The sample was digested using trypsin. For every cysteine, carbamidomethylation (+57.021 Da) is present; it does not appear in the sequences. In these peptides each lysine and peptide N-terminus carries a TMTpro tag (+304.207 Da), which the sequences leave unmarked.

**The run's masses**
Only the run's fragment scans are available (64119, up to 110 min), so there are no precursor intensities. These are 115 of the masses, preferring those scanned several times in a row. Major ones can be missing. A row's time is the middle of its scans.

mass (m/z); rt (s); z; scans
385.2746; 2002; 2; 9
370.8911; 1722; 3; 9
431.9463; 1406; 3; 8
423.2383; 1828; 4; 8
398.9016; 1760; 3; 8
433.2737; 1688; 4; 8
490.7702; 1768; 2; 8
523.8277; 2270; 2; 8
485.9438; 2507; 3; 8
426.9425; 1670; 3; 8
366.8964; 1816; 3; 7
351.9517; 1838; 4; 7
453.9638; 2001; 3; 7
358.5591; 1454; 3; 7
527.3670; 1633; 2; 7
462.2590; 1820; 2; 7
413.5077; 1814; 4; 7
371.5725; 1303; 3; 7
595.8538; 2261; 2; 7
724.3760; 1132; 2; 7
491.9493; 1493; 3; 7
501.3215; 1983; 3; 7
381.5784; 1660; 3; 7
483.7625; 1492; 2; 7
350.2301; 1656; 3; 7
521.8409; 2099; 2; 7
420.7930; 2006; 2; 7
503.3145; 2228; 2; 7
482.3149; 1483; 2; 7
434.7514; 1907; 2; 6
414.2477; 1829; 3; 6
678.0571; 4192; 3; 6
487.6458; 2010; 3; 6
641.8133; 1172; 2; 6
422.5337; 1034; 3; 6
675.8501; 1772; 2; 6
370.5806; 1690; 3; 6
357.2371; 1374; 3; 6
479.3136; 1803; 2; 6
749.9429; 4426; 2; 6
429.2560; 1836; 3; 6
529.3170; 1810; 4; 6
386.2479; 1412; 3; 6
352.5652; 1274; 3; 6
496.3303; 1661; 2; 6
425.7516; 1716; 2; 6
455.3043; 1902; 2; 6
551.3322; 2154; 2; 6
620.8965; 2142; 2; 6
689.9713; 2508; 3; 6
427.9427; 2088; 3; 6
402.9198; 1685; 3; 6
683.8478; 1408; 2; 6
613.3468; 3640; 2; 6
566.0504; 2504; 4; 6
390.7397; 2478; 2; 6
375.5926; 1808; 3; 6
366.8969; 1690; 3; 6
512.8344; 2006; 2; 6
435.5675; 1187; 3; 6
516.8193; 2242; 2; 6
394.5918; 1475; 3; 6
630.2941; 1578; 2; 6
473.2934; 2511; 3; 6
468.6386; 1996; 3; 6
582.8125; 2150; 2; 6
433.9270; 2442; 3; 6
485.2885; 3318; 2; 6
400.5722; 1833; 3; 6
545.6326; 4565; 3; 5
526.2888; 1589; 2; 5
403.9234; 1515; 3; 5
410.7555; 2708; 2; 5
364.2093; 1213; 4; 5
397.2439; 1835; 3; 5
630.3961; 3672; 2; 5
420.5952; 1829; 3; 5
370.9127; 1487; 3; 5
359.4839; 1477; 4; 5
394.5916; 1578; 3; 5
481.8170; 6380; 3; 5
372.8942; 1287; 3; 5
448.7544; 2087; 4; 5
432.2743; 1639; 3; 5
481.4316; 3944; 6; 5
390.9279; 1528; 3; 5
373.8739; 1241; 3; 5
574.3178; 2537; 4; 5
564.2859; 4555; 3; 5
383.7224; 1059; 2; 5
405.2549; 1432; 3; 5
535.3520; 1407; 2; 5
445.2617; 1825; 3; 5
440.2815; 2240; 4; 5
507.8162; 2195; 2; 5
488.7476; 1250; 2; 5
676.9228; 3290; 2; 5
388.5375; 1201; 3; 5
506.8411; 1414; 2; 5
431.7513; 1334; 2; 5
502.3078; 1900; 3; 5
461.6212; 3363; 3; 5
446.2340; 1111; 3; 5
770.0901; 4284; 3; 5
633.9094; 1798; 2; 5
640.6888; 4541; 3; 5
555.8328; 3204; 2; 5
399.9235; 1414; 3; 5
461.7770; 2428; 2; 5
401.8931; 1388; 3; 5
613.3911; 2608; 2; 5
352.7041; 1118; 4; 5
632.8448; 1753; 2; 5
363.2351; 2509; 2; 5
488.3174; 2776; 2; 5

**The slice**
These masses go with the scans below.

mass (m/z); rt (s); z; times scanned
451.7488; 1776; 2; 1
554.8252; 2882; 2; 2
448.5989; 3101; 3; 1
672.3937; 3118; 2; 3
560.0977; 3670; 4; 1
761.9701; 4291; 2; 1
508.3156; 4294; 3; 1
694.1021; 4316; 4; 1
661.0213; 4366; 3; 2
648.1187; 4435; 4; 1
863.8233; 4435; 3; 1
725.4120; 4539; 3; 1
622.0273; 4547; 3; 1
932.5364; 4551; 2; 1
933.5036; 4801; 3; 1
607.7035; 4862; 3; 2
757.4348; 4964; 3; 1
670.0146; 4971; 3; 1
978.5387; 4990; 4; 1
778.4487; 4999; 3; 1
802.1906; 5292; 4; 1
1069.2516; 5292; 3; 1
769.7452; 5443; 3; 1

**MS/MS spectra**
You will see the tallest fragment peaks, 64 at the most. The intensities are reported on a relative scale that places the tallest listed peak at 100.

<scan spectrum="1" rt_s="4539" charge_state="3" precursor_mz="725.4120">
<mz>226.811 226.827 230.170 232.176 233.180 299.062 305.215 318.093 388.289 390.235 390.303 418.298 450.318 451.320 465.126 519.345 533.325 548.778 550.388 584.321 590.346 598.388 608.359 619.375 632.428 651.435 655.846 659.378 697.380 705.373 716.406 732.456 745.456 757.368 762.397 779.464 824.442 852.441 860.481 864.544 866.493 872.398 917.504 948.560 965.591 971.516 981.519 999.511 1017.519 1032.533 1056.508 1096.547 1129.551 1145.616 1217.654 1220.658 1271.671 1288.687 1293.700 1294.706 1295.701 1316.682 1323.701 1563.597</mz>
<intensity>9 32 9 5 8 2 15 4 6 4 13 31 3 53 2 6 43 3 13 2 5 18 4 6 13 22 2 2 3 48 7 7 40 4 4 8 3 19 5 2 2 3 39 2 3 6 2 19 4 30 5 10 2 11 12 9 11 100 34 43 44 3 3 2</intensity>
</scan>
Leading candidate: LTLM(ox)SDDLTNVTVK
Conf.: 0.99
Peak labels:
- 451.320: y1
- 418.298: b1
- 651.435: y3
- 305.215: intact tag
- 390.303: a1
- 550.388: y2
- 632.428: b3
- 1096.547: b7
- 779.464: b4
- 519.345: b2
- 318.093: internal SDD
- 965.591: y6
- 864.544: y5
- 465.126: internal M(ox)SDD
- 866.493: b5
- 948.560: y6-NH3
- 981.519: b6

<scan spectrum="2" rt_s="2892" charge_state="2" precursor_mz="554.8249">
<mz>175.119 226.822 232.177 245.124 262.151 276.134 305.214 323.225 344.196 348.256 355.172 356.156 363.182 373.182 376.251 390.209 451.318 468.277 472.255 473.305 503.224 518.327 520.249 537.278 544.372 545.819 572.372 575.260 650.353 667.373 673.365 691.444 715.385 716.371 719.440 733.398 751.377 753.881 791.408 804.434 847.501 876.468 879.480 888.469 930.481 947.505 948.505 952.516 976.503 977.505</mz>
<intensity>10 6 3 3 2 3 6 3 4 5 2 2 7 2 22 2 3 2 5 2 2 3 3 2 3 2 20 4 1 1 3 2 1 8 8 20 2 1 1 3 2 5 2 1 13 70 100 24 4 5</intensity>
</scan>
Leading candidate: APVFQSR
Conf.: 0.99
Peak labels:
- 376.251: b1
- 733.398: y6
- 572.372: b3
- 175.119: y1
- 716.371: y6-NH3
- 719.440: b4
- 305.214: intact tag
- 348.256: a1
- 472.255: internal PVFQ
- 344.196: internal PVF
- 520.249: y4-NH3
- 544.372: a3
- 245.124: y2-NH3
- 545.819: precursor-H2O(2+)
- 262.151: y2
- 537.278: y4
- 390.209: y3
- 847.501: b5
- 691.444: a4
- 373.182: y3-NH3
- 473.305: b2
- 715.385: y6-H2O

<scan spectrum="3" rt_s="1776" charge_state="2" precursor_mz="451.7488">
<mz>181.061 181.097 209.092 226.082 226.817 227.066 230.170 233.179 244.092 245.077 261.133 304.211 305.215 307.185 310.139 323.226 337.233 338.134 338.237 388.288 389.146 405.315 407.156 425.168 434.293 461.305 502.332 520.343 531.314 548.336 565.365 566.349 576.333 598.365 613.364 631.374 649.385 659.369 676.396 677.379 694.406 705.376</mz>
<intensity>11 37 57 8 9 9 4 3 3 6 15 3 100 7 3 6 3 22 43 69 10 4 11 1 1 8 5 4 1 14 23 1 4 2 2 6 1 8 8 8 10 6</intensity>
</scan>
Leading candidate: not identified

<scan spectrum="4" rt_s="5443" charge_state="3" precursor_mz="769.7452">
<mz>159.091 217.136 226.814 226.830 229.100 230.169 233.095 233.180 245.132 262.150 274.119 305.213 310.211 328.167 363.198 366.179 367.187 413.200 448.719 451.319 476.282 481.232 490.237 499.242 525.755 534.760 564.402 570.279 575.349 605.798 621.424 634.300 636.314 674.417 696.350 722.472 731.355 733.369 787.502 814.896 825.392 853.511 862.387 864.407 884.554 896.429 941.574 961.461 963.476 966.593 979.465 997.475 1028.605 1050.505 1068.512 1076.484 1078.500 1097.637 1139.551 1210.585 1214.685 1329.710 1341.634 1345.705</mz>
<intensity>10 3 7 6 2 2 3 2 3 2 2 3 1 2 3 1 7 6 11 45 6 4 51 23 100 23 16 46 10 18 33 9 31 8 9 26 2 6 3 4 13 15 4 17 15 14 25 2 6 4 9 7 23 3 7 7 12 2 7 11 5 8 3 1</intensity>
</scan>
Leading candidate: FEDQ(deam)ATAAAMLMTGIK
Conf.: 0.99
Peak labels:
- 451.319: y1
- 621.424: y3
- 722.472: y4
- 564.402: y2
- 853.511: y5
- 896.429: b5
- 825.392: b4
- 1210.585: b9
- 979.465: b6-H2O
- 696.350: b3
- 997.475: b6
- 1139.551: b8
- 1068.512: b7
- 966.593: y6
- 1341.634: b10
- 305.213: intact tag
- 1050.505: b7-H2O
- 1097.637: y7
- 274.119: internal AAM

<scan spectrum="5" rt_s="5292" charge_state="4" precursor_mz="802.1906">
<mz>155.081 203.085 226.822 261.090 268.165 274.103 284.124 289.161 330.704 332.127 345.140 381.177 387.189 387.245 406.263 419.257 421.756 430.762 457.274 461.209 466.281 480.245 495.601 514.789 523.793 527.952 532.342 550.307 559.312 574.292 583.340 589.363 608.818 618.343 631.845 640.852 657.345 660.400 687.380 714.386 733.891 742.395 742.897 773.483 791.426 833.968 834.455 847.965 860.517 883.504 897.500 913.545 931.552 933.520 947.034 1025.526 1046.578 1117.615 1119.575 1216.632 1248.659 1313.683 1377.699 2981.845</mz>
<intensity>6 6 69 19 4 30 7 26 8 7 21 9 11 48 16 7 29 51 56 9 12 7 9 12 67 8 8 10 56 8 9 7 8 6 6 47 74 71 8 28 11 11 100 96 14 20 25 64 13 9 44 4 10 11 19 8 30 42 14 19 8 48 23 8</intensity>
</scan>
Leading candidate: TPDDKDFGPLVVPPGEVFLLGDNR
Conf.: 0.99
Peak labels:
- 742.897: b8(2+)
- 657.345: y12(2+)
- 847.965: b10(2+)
- 1313.683: y12
- 640.852: b6(2+)
- 897.500: b11(2+)
- 714.386: b7(2+)
- 289.161: y2
- 834.455: y7
- 947.034: b12(2+)
- 1216.632: y11
- 406.263: b1
- 1119.575: y10
- 791.426: b9(2+)
- 933.520: y8
- 733.891: b8-H2O(2+)
- 583.340: b5(2+)
- 381.177: internal PPGE
- 461.209: y4
- 608.818: y11(2+)
- 687.380: y6
- 574.292: y5
- 284.124: internal PGE
- 480.245: internal PPGEV
- 618.343: b3
- 631.845: b6-H2O(2+)
- 268.165: internal GPL

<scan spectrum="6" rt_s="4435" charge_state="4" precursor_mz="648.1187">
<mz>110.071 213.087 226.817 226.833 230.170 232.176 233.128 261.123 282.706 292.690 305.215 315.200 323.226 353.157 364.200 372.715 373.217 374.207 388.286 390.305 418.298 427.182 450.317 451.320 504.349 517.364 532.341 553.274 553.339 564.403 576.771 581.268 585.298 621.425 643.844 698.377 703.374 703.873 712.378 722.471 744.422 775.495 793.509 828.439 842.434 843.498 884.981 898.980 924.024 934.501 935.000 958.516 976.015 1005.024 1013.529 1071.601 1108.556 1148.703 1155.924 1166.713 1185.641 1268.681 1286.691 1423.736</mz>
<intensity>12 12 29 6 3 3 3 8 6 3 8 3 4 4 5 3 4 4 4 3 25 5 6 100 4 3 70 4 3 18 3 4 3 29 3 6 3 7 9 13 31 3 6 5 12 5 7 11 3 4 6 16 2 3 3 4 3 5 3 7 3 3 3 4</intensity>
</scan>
Leading candidate: LNPDVDINTHPYIATGLK
Conf.: 0.99
Peak labels:
- 451.320: y1
- 532.341: b2
- 744.422: b4
- 621.425: y3
- 418.298: b1
- 564.403: y2
- 958.516: b6
- 722.471: y4
- 842.434: b12(2+)
- 110.071: imm. H
- 213.087: internal PD
- 898.980: b13(2+)
- 712.378: b10(2+)
- 261.123: internal PY
- 305.215: intact tag
- 1166.713: y8
- 793.509: y5
- 935.000: b14(2+) iso1
- 282.706: y2(2+)
- 427.182: internal PDVD
- 1148.703: y8-H2O
- 353.157: internal NTH
- 374.207: internal PYI
- 504.349: a2
- 1071.601: b7
- 934.501: b14(2+)
- 1005.024: b16-NH3(2+)
- 775.495: y5-H2O
- 1185.641: b8
- 1286.691: b9
- 703.374: b10-H2O(2+)
- 1268.681: b9-H2O
- 390.305: a1
- 1013.529: b16(2+)
- 233.128: internal PY-CO
- 976.015: b15-H2O(2+)

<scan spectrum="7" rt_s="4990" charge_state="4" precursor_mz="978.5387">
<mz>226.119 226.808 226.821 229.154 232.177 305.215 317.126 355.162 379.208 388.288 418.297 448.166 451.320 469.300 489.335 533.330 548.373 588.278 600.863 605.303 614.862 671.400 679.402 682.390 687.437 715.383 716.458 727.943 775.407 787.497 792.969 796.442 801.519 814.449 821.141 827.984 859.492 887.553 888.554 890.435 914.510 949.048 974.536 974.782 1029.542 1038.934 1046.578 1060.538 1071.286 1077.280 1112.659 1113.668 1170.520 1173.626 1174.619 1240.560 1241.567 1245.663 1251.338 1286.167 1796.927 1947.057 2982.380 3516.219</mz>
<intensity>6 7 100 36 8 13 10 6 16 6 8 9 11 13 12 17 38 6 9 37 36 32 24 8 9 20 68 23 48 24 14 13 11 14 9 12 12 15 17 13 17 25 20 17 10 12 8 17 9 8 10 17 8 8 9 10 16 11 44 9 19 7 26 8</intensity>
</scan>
Leading candidate: KAEQYLLENETTKNYLGIDGIPEFGR
Conf.: 0.90
Peak labels:
- 775.407: y7
- 605.303: y5
- 614.862: b5(2+)
- 671.400: b6(2+)
- 727.943: b7(2+)
- 1060.538: y10
- 533.330: b4(2+)
- 379.208: y3
- 305.215: intact tag
- 890.435: y8
- 469.300: b3(2+)
- 821.141: b13(3+)
- 1174.619: y11 iso1
- 1173.626: y11
- 588.278: y5-NH3

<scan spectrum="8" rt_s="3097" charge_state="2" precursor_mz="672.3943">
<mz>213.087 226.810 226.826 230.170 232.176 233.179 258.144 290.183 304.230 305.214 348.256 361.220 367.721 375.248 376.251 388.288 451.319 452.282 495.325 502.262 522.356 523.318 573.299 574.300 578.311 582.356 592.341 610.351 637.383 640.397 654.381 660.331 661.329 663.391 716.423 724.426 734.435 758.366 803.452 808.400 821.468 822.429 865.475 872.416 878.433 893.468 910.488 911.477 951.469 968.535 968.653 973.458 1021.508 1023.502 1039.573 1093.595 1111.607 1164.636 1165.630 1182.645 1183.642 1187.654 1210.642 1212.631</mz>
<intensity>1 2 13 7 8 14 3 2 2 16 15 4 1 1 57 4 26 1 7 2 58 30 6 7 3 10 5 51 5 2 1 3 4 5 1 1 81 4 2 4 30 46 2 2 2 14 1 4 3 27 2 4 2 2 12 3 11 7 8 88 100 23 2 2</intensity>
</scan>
Leading candidate: AFSPDAK
Conf.: 0.99
Peak labels:
- 734.435: y4
- 522.356: y2
- 376.251: b1
- 610.351: b3
- 822.429: b5
- 523.318: b2
- 821.468: y5
- 968.535: y6
- 451.319: y1
- 305.214: intact tag
- 348.256: a1
- 893.468: b6
- 582.356: a3
- 495.325: a2
- 592.341: b3-H2O
- 637.383: y3
- 663.391: precursor-H2O(2+)
- 865.475: a6
- 803.452: y5-H2O
- 716.423: y4-H2O
- 367.721: y4(2+)
- 213.087: internal PD

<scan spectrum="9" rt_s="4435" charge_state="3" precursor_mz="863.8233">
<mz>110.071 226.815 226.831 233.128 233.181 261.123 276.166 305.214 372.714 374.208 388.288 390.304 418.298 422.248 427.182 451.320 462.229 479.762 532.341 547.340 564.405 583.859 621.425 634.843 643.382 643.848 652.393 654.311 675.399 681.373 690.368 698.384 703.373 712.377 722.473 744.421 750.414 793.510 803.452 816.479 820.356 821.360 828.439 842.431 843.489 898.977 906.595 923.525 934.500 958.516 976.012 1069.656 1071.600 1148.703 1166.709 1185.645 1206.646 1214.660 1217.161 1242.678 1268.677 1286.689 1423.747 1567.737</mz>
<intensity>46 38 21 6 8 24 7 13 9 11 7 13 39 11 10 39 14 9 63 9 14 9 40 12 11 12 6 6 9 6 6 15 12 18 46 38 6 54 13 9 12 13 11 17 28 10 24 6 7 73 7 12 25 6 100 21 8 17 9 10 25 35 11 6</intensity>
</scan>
Same neutral mass as scan 6, at another charge and at about the same time. The peaks in common include scan 6's b13(2+), b14(2+), y1, y2, y3, y4, y5 and y8.
Leading candidate: LNPDVDINTHPYIATGLK
Conf.: 0.99
Peak labels:
- 1166.709: y8
- 958.516: b6
- 532.341: b2
- 793.510: y5
- 110.071: imm. H
- 722.473: y4
- 621.425: y3
- 451.320: y1
- 418.298: b1
- 744.421: b4
- 1286.689: b9
- 843.489: b5
- 1071.600: b7
- 1268.677: b9-H2O
- 261.123: internal PY
- 906.595: y6
- 1185.645: b8
- 712.377: b10(2+)
- 842.431: b12(2+)
- 564.405: y2
- 305.214: intact tag
- 390.304: a1
- 703.373: b10-H2O(2+)
- 1069.656: y7
- 643.382: y9-H2O(2+)
- 374.208: internal PYI
- 1423.747: b10
- 898.977: b13(2+)
- 427.182: internal PDVD
- 583.859: y8(2+)
- 816.479: y12(2+)
- 976.012: b15-H2O(2+)
- 934.500: b14(2+)
- 233.128: internal PY-CO
- 652.393: y9(2+)
- 1148.703: y8-H2O
- 923.525: y14(2+)
- 654.311: internal PDVDIN
Likely also present: IEQQLTTGAGFKPIDGNHIGWDGETR, 4+, precursor 862.96. Ions: y2 276.166, y4 462.229, b2 547.340, b3 675.399, b4 803.452, y7 820.356

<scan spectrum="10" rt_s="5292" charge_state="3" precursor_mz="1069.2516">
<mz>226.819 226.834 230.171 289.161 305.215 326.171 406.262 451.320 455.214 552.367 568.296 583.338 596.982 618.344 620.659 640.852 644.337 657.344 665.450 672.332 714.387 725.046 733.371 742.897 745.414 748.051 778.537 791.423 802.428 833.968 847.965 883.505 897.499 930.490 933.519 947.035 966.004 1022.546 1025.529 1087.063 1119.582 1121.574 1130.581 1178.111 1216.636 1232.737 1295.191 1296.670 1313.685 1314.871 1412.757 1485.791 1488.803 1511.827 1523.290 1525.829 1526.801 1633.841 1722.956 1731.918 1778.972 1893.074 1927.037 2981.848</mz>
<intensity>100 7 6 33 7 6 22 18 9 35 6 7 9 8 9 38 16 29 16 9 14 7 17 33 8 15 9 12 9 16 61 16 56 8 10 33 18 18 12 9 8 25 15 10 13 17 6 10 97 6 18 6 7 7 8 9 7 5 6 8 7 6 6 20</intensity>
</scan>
Same neutral mass as scan 5, in a different charge state and at about the same time. Recurring here: scan 5's b11(2+), b12(2+), y2, y8, y10, y11, y12 and y12(2+).
Leading candidate: TPDDKDFGPLVVPPGEVFLLGDNR
Conf.: 0.99
Peak labels:
- 1313.685: y12
- 847.965: b10(2+)
- 897.499: b11(2+)
- 640.852: b6(2+)
- 742.897: b8(2+)
- 947.035: b12(2+)
- 289.161: y2
- 657.344: y12(2+)
- 406.262: b1
- 1412.757: y13
- 733.371: b4
- 714.387: b7(2+)
- 1216.636: y11
- 791.423: b9(2+)
- 933.519: y8
- 1296.670: y12-NH3
- 1119.582: y10
- 618.344: b3
- 1778.972: y17
- 1511.827: y14
- 305.215: intact tag
- 583.338: b5(2+)
- 1893.074: b12

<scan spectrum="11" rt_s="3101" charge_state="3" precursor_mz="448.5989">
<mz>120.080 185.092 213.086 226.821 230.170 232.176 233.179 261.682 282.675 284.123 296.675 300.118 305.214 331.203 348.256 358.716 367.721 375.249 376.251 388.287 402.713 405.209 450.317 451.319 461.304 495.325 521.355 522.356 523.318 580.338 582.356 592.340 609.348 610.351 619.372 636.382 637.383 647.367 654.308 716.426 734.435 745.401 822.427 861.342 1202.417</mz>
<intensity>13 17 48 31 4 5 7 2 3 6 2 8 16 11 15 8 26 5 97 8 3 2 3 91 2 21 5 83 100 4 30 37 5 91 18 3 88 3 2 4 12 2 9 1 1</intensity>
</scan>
Same neutral mass as scan 8, in a different charge state and at about the same time. Recurring here: that scan's b2, b3, b5, y1, y2, y3, y4 and y4(2+).
Leading candidate: AFSPDAK
Conf.: 0.99
Peak labels:
- 523.318: b2
- 376.251: b1
- 451.319: y1
- 610.351: b3
- 637.383: y3
- 522.356: y2
- 213.086: internal PD
- 592.340: b3-H2O
- 582.356: a3
- 367.721: y4(2+)
- 495.325: a2
- 619.372: y3-H2O
- 185.092: internal SP
- 305.214: intact tag
- 348.256: a1
- 120.080: imm. F
- 734.435: y4
- 822.427: b5
- 300.118: internal SPD
- 358.716: y4-H2O(2+)
- 284.123: internal PDA
- 716.426: y4-H2O
- 261.682: y2(2+)

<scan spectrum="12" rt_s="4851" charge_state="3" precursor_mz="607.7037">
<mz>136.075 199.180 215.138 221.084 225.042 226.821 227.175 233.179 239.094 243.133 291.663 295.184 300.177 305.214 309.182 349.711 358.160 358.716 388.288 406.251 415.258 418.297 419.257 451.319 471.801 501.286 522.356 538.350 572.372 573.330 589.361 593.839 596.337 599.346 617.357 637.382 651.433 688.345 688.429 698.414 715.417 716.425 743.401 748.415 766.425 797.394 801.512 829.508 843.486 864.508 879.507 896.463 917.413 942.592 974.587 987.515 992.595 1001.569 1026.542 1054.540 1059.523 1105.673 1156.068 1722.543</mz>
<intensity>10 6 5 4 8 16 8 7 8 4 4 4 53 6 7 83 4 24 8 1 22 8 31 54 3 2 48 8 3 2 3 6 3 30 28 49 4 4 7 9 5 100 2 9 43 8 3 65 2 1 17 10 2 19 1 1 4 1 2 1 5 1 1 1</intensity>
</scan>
Leading candidate: NPTVLLIEDAK
Conf.: 0.99
Peak labels:
- 716.425: b4
- 829.508: b5
- 451.319: y1
- 637.382: y3
- 522.356: y2
- 766.425: y4
- 419.257: b1
- 599.346: b3-H2O
- 617.357: b3
- 942.592: b6
- 879.507: y5
- 748.415: y4-H2O
- 698.414: b4-H2O
- 227.175: internal LL
- 688.429: a4
- 199.180: internal LL-CO
- 305.214: intact tag
- 215.138: internal IE-CO
- 243.133: internal IE
- 992.595: y6
- 358.160: internal IED
- 801.512: a5
- 589.361: a3
- 1105.673: y7
- 974.587: y6-H2O
Likely also present: GFSFYNDGPLDMR, 3+, precursor 608.30. Ions: b3 596.337, y6 688.345, b4 743.401, y8 917.413

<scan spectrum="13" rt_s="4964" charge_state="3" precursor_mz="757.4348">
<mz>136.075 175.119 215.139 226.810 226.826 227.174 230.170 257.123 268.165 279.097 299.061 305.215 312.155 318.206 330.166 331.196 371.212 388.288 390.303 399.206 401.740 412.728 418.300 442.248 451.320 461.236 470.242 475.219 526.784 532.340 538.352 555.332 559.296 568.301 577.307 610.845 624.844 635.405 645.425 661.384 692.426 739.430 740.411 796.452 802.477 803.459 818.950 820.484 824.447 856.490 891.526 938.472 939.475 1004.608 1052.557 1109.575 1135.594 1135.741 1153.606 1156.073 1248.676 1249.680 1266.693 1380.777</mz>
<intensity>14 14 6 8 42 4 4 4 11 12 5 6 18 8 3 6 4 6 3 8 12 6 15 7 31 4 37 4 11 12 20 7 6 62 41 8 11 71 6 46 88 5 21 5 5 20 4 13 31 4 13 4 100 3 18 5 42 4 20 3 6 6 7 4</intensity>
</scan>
Leading candidate: INEYDITLLAQGPSK
Conf.: 0.99
Peak labels:
- 939.475: b5
- 692.426: y4
- 635.405: y3
- 661.384: b3
- 1135.594: b7-H2O
- 451.320: y1
- 824.447: b4
- 1153.606: b7
- 803.459: y5-NH3
- 538.352: y2
- 1052.557: b6
- 312.155: internal DIT-H2O
- 418.300: b1
- 136.075: imm. Y
- 820.484: y5
- 891.526: y6
- 279.097: internal YD
- 401.740: y5-H2O(2+)
- 532.340: b2
- 318.206: y3(2+)
- 1266.693: b8
- 305.215: intact tag
- 1248.676: b8-H2O
- 1249.680: b8-H2O iso1
- 215.139: internal IT
- 802.477: y5-H2O
- 796.452: y12-H2O(2+)
- 257.123: internal AQG
- 227.174: internal LL
- 330.166: internal DIT
- 390.303: a1
- 1004.608: y7

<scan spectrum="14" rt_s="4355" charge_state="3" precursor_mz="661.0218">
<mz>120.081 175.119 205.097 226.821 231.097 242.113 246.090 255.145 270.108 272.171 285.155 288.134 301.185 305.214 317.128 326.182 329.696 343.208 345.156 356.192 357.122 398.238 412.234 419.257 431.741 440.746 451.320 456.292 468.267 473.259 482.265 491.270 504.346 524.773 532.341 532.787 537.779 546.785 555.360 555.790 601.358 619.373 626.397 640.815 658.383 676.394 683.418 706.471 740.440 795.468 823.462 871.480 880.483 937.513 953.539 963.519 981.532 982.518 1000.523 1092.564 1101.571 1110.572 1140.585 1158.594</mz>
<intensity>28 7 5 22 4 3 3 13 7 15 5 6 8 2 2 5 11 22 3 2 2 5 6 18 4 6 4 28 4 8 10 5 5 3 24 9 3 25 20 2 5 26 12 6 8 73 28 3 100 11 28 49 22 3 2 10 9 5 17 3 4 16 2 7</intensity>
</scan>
Leading candidate: NISGFGTEMGGAVIAPR
Conf.: 0.99
Peak labels:
- 740.440: y8
- 676.394: b4
- 871.480: y9
- 120.081: imm. F
- 683.418: y7
- 456.292: y4
- 823.462: b5
- 619.373: b3
- 532.341: b2
- 343.208: y3
- 880.483: b6
- 555.360: y5
- 419.257: b1
- 1000.523: y10
- 1110.572: b8
- 272.171: y2
- 255.145: y2-NH3
- 626.397: y6
- 795.468: a5
- 963.519: b7-H2O
- 981.532: b7
- 658.383: b4-H2O
- 1158.594: y12
- 175.119: y1
- 504.346: a2
- 326.182: y3-NH3
- 285.155: internal GGAV
- 205.097: internal GF
- 601.358: b3-H2O
- 982.518: y10-H2O
- 231.097: internal TE
- 1101.571: y11
- 246.090: internal MGG
- 1092.564: b8-H2O
- 317.128: internal MGGA
- 953.539: a7
- 305.214: intact tag
- 1140.585: y12-H2O

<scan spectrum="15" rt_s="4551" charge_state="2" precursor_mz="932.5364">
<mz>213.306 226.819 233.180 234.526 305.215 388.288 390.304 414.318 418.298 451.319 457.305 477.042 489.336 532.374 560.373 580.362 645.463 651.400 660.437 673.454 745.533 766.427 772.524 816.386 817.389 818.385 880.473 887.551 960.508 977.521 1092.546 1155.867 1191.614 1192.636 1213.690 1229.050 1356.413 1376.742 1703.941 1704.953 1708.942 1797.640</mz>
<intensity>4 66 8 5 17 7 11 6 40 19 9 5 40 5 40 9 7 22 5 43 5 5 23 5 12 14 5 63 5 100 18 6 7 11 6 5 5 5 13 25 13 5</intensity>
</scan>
Leading candidate: LAALVDPGGDAEK
Conf.: 0.99
Peak labels:
- 977.521: y7
- 887.551: b6
- 673.454: b4
- 418.298: b1
- 489.336: b2
- 560.373: b3
- 772.524: b5
- 651.400: y3
- 451.319: y1
- 1092.546: y8
- 305.215: intact tag
- 390.304: a1
- 580.362: y2
- 645.463: a4
- 1191.614: y9
- 880.473: y6
- 766.427: y4
- 532.374: a3

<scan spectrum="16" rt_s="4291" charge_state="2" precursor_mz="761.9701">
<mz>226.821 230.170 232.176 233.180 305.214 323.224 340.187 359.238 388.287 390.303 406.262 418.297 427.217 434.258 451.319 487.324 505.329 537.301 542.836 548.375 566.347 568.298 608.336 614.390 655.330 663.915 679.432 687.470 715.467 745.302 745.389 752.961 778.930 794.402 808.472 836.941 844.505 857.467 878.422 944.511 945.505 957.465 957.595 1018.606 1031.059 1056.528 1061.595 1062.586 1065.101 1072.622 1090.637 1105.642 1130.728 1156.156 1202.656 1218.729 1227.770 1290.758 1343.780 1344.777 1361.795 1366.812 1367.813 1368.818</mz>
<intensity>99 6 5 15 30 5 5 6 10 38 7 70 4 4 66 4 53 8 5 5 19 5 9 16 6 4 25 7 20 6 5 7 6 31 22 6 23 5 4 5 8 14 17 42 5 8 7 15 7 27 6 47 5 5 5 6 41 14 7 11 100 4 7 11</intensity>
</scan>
Leading candidate: ISPIELDK
Conf.: 0.99
Peak labels:
- 418.297: b1
- 451.319: y1
- 505.329: b2
- 1105.642: y7
- 1018.606: y6
- 390.303: a1
- 305.214: intact tag
- 1072.622: b7
- 679.432: y3
- 844.505: b5
- 808.472: y4
- 715.467: b4
- 566.347: y2
- 957.595: b6
- 752.961: precursor-H2O(2+)
- 687.470: a4
- 340.187: internal PIE
- 568.298: internal PIELD
- 487.324: b2-H2O
- 427.217: internal SPIE
Likely also present: TMAADYVPPKIELAR, 3+, precursor 761.77. Ions: y3 359.238, b2 537.301, b3 608.336, b5 794.402, b6 957.465, b7 1056.528, y8 1227.770

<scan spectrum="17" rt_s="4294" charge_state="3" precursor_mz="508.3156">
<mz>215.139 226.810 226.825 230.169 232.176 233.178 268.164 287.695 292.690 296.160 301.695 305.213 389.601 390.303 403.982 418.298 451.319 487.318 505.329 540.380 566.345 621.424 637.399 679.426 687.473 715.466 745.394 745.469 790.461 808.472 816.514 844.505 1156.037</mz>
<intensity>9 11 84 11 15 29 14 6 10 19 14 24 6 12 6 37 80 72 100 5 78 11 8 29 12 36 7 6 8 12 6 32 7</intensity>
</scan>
The same neutral mass as scan 16, in a different charge state and at about the same time. Shared peaks include that scan's b1, b2, b4, b5, y1, y2, y3 and y4.
Leading candidate: ISPIELDK
Conf.: 0.99
Peak labels:
- 505.329: b2
- 451.319: y1
- 566.345: y2
- 487.318: b2-H2O
- 418.298: b1
- 715.466: b4
- 844.505: b5
- 679.426: y3
- 305.213: intact tag
- 687.473: a4
- 390.303: a1
- 808.472: y4
- 790.461: y4-H2O
- 816.514: a5

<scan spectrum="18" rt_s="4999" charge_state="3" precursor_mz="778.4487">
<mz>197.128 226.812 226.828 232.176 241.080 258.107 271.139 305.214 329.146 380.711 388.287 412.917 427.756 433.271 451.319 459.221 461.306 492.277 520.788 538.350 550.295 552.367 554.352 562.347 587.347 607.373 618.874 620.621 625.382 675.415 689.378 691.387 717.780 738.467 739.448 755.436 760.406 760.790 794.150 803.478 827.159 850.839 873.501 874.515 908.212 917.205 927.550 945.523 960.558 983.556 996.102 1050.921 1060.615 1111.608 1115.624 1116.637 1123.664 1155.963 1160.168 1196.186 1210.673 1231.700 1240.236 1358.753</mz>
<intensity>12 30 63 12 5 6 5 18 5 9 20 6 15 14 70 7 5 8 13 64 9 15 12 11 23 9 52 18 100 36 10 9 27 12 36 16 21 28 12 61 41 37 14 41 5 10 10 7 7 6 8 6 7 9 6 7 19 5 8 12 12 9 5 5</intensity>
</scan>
Leading candidate: PNAPAVEGAVPVFDITK
Conf.: 0.99
Peak labels:
- 451.319: y1
- 587.347: b3
- 1123.664: y7
- 305.214: intact tag
- 755.436: b5
- 552.367: y2
- 1210.673: b10
- 927.550: y5
- 1111.608: b9
- 983.556: b7

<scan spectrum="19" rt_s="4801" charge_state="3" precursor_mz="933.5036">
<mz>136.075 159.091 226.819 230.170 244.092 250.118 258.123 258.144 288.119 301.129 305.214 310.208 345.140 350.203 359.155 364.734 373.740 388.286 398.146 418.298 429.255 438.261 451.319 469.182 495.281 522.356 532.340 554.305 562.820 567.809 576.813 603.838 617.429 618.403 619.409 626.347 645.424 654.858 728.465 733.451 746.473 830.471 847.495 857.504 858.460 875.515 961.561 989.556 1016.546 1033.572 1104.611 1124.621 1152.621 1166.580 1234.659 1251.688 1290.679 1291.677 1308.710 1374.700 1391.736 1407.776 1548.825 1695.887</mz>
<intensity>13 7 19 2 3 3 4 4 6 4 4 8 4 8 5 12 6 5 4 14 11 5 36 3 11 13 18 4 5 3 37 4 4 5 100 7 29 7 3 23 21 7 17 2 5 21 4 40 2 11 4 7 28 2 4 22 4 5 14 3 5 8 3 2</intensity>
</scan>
Leading candidate: INITENYVGVTGEAWNNPAK
Conf.: 0.99
Peak labels:
- 619.409: y3
- 989.556: b6
- 451.319: y1
- 645.424: b3
- 1152.621: b7
- 733.451: y4
- 1251.688: b8
- 875.515: b5
- 746.473: b4
- 532.340: b2
- 847.495: y5
- 1308.710: b9
- 418.298: b1
- 136.075: imm. Y
- 522.356: y2
- 1033.572: y6
- 310.208: y3(2+)
- 1407.776: b10
- 159.091: imm. W
- 830.471: y5-NH3
- 1124.621: a7
- 288.119: internal TGE
- 1291.677: b9-NH3
- 359.155: internal TGEA
- 301.129: internal WN
- 258.123: internal AW
- 1290.679: y9
- 1104.611: y7
- 305.214: intact tag
- 345.140: internal TEN
- 961.561: a6
- 617.429: a3
- 258.144: internal GVT
- 1234.659: b8-NH3
- 244.092: internal EN
- 1548.825: b12-NH3
- 1374.700: y10-NH3
- 728.465: b4-H2O
- 857.504: b5-H2O
- 1016.546: y6-NH3

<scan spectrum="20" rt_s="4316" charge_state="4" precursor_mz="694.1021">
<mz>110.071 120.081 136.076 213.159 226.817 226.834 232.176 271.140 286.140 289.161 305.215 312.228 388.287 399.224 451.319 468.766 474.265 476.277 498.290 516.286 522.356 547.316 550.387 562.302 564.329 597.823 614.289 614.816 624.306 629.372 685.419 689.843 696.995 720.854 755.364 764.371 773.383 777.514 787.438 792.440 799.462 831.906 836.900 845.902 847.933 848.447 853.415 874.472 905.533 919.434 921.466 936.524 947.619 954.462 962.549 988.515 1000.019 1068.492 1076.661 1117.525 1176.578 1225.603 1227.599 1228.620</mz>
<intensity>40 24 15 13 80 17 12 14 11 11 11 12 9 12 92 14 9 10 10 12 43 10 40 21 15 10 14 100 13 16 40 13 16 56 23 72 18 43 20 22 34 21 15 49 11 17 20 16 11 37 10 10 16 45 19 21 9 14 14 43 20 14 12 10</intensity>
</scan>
Leading candidate: FREGAFTDPDSYFHNYAK
Conf.: 0.99
Peak labels:
- 614.816: b8(2+)
- 451.319: y1
- 764.371: b11(2+)
- 720.854: b10(2+)
- 845.902: b12(2+)
- 522.356: y2
- 1117.525: b16-H2O(2+)
- 110.071: imm. H
- 685.419: y3
- 919.434: b13(2+)
- 799.462: y4
- 120.081: imm. F
- 755.364: b11-H2O(2+)
- 773.383: y10(2+)
- 848.447: b5-NH3
- 696.995: b15(3+)
- 836.900: b12-H2O(2+)
- 136.076: imm. Y
- 468.766: y5(2+)
- 689.843: precursor-NH3(4+)
- 305.215: intact tag
- 1228.620: b8
- 936.524: y5

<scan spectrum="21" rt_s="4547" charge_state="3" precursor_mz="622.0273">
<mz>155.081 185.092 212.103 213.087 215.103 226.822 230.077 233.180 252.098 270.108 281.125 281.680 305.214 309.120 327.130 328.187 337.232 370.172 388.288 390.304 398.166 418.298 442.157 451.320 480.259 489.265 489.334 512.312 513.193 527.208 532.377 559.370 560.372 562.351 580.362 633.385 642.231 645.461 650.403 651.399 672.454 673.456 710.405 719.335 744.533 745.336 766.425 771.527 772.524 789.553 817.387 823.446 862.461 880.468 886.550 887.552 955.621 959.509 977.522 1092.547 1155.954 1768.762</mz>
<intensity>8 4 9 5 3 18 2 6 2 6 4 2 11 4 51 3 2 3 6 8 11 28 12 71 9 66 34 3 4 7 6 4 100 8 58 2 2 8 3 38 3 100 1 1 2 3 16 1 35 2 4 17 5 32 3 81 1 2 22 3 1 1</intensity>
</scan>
Same neutral mass as scan 15, at another charge and at about the same time. The peaks in common include that scan's b6, y1, y2, y3, y4, y6, y7 and y8.
Leading candidate: LAALVDPGGDAEK
Conf.: 0.99
Peak labels:
- 560.372: b3
- 673.456: b4
- 887.552: b6
- 451.320: y1
- 489.265: y7(2+)
- 580.362: y2
- 327.130: internal DPGG
- 651.399: y3
- 772.524: b5
- 489.334: b2
- 880.468: y6
- 418.298: b1
- 977.522: y7
- 823.446: y5
- 766.425: y4
- 398.166: internal PGGDA
- 305.214: intact tag
- 212.103: internal PGG
- 480.259: y7-H2O(2+)
- 390.304: a1
- 155.081: internal PG
- 562.351: y2-H2O
- 645.461: a4
- 527.208: internal PGGDAE
- 532.377: a3
- 270.108: internal DPG
- 213.087: internal DP
- 862.461: y6-H2O
- 185.092: internal DP-CO
- 215.103: internal VD
- 1092.547: y8
- 328.187: internal LVD
- 230.077: internal GGD
- 281.680: y2-H2O(2+)
- 744.533: a5
- 959.509: y7-H2O
- 633.385: y3-H2O

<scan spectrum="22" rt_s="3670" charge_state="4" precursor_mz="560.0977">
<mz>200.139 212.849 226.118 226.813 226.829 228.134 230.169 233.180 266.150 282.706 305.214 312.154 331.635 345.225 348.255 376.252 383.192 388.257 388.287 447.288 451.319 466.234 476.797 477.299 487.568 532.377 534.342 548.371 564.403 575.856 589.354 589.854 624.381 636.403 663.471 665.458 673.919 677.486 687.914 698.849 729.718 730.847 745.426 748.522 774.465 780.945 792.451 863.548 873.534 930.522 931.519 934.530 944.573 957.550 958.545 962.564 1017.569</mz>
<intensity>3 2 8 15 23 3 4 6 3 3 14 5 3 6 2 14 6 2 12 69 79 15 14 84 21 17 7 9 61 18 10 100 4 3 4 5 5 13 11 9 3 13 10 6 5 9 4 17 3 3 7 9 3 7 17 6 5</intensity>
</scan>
Leading candidate: TDKPQPVN(deam)ALLK
Conf.: 0.99
Peak labels:
- 589.854: b5(2+)
- 477.299: b3(2+)
- 451.319: y1
- 564.403: y2
- 863.548: y5
- 305.214: intact tag
- 677.486: y3
- 687.914: b7(2+)
- 745.426: b8(2+)
- 780.945: b9(2+)
- 226.118: internal PQ
- 748.522: y4
- 383.192: internal PVN(deam)A
- 312.154: internal PVN(deam)
- 282.706: y2(2+)

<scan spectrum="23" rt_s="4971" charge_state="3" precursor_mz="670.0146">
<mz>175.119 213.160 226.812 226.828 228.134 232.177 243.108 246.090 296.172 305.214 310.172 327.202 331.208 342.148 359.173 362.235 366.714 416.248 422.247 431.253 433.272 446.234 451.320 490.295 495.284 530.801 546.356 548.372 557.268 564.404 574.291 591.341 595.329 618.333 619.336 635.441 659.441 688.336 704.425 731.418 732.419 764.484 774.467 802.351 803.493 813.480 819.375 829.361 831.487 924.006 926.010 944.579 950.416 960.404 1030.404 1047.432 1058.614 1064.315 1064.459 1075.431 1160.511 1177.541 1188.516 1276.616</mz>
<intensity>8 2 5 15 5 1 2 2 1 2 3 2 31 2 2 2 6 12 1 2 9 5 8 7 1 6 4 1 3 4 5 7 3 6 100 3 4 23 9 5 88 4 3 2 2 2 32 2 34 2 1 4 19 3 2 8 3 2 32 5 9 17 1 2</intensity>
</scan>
Leading candidate: GAGEIVLNMMNQDGVR
Conf.: 0.99
Peak labels:
- 619.336: b4
- 732.419: b5
- 831.487: b6
- 1064.459: y9
- 819.375: y7
- 331.208: y3
- 688.336: y6
- 950.416: y8
- 1177.541: y10
- 704.425: a5
- 1160.511: y10-NH3
- 433.272: b2
- 175.119: y1
- 1047.432: y9-NH3
- 490.295: b3
- 591.341: a4
- 446.234: y4
- 228.134: internal LN
- 574.291: y5
- 944.579: b7
- 557.268: y5-NH3
- 1058.614: b8
- 327.202: internal VLN
- 803.493: a6
- 305.214: intact tag
- 1276.616: y11
- 213.160: internal IV
- 359.173: internal LNM
- 246.090: internal NM
- 362.235: b1
- 813.480: b6-H2O
- 802.351: y7-NH3
- 243.108: internal NQ
Likely also present: GALIDSQAAIEALK, 3+, precursor 670.07. Ions: y1 451.320, b3 546.356, y2 564.404, y3 635.441, b4 659.441, y4 764.484, b5 774.467

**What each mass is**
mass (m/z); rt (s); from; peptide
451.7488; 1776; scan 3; no label
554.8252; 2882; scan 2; APVFQSR
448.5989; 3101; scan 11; AFSPDAK
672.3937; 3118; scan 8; AFSPDAK
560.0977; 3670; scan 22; TDKPQPVN(deam)ALLK
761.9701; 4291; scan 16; ISPIELDK
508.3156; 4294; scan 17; ISPIELDK
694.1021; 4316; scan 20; FREGAFTDPDSYFHNYAK
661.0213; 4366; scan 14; NISGFGTEMGGAVIAPR
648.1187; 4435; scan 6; LNPDVDINTHPYIATGLK
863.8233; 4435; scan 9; LNPDVDINTHPYIATGLK
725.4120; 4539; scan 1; LTLM(ox)SDDLTNVTVK
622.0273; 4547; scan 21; LAALVDPGGDAEK
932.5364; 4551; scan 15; LAALVDPGGDAEK
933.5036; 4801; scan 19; INITENYVGVTGEAWNNPAK
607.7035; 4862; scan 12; NPTVLLIEDAK
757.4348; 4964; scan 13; INEYDITLLAQGPSK
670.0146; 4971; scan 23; GAGEIVLNMMNQDGVR
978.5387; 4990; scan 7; KAEQYLLENETTKNYLGIDGIPEFGR
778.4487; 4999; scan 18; PNAPAVEGAVPVFDITK
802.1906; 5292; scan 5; TPDDKDFGPLVVPPGEVFLLGDNR
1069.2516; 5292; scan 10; TPDDKDFGPLVVPPGEVFLLGDNR
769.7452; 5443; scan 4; FEDQ(deam)ATAAAMLMTGIK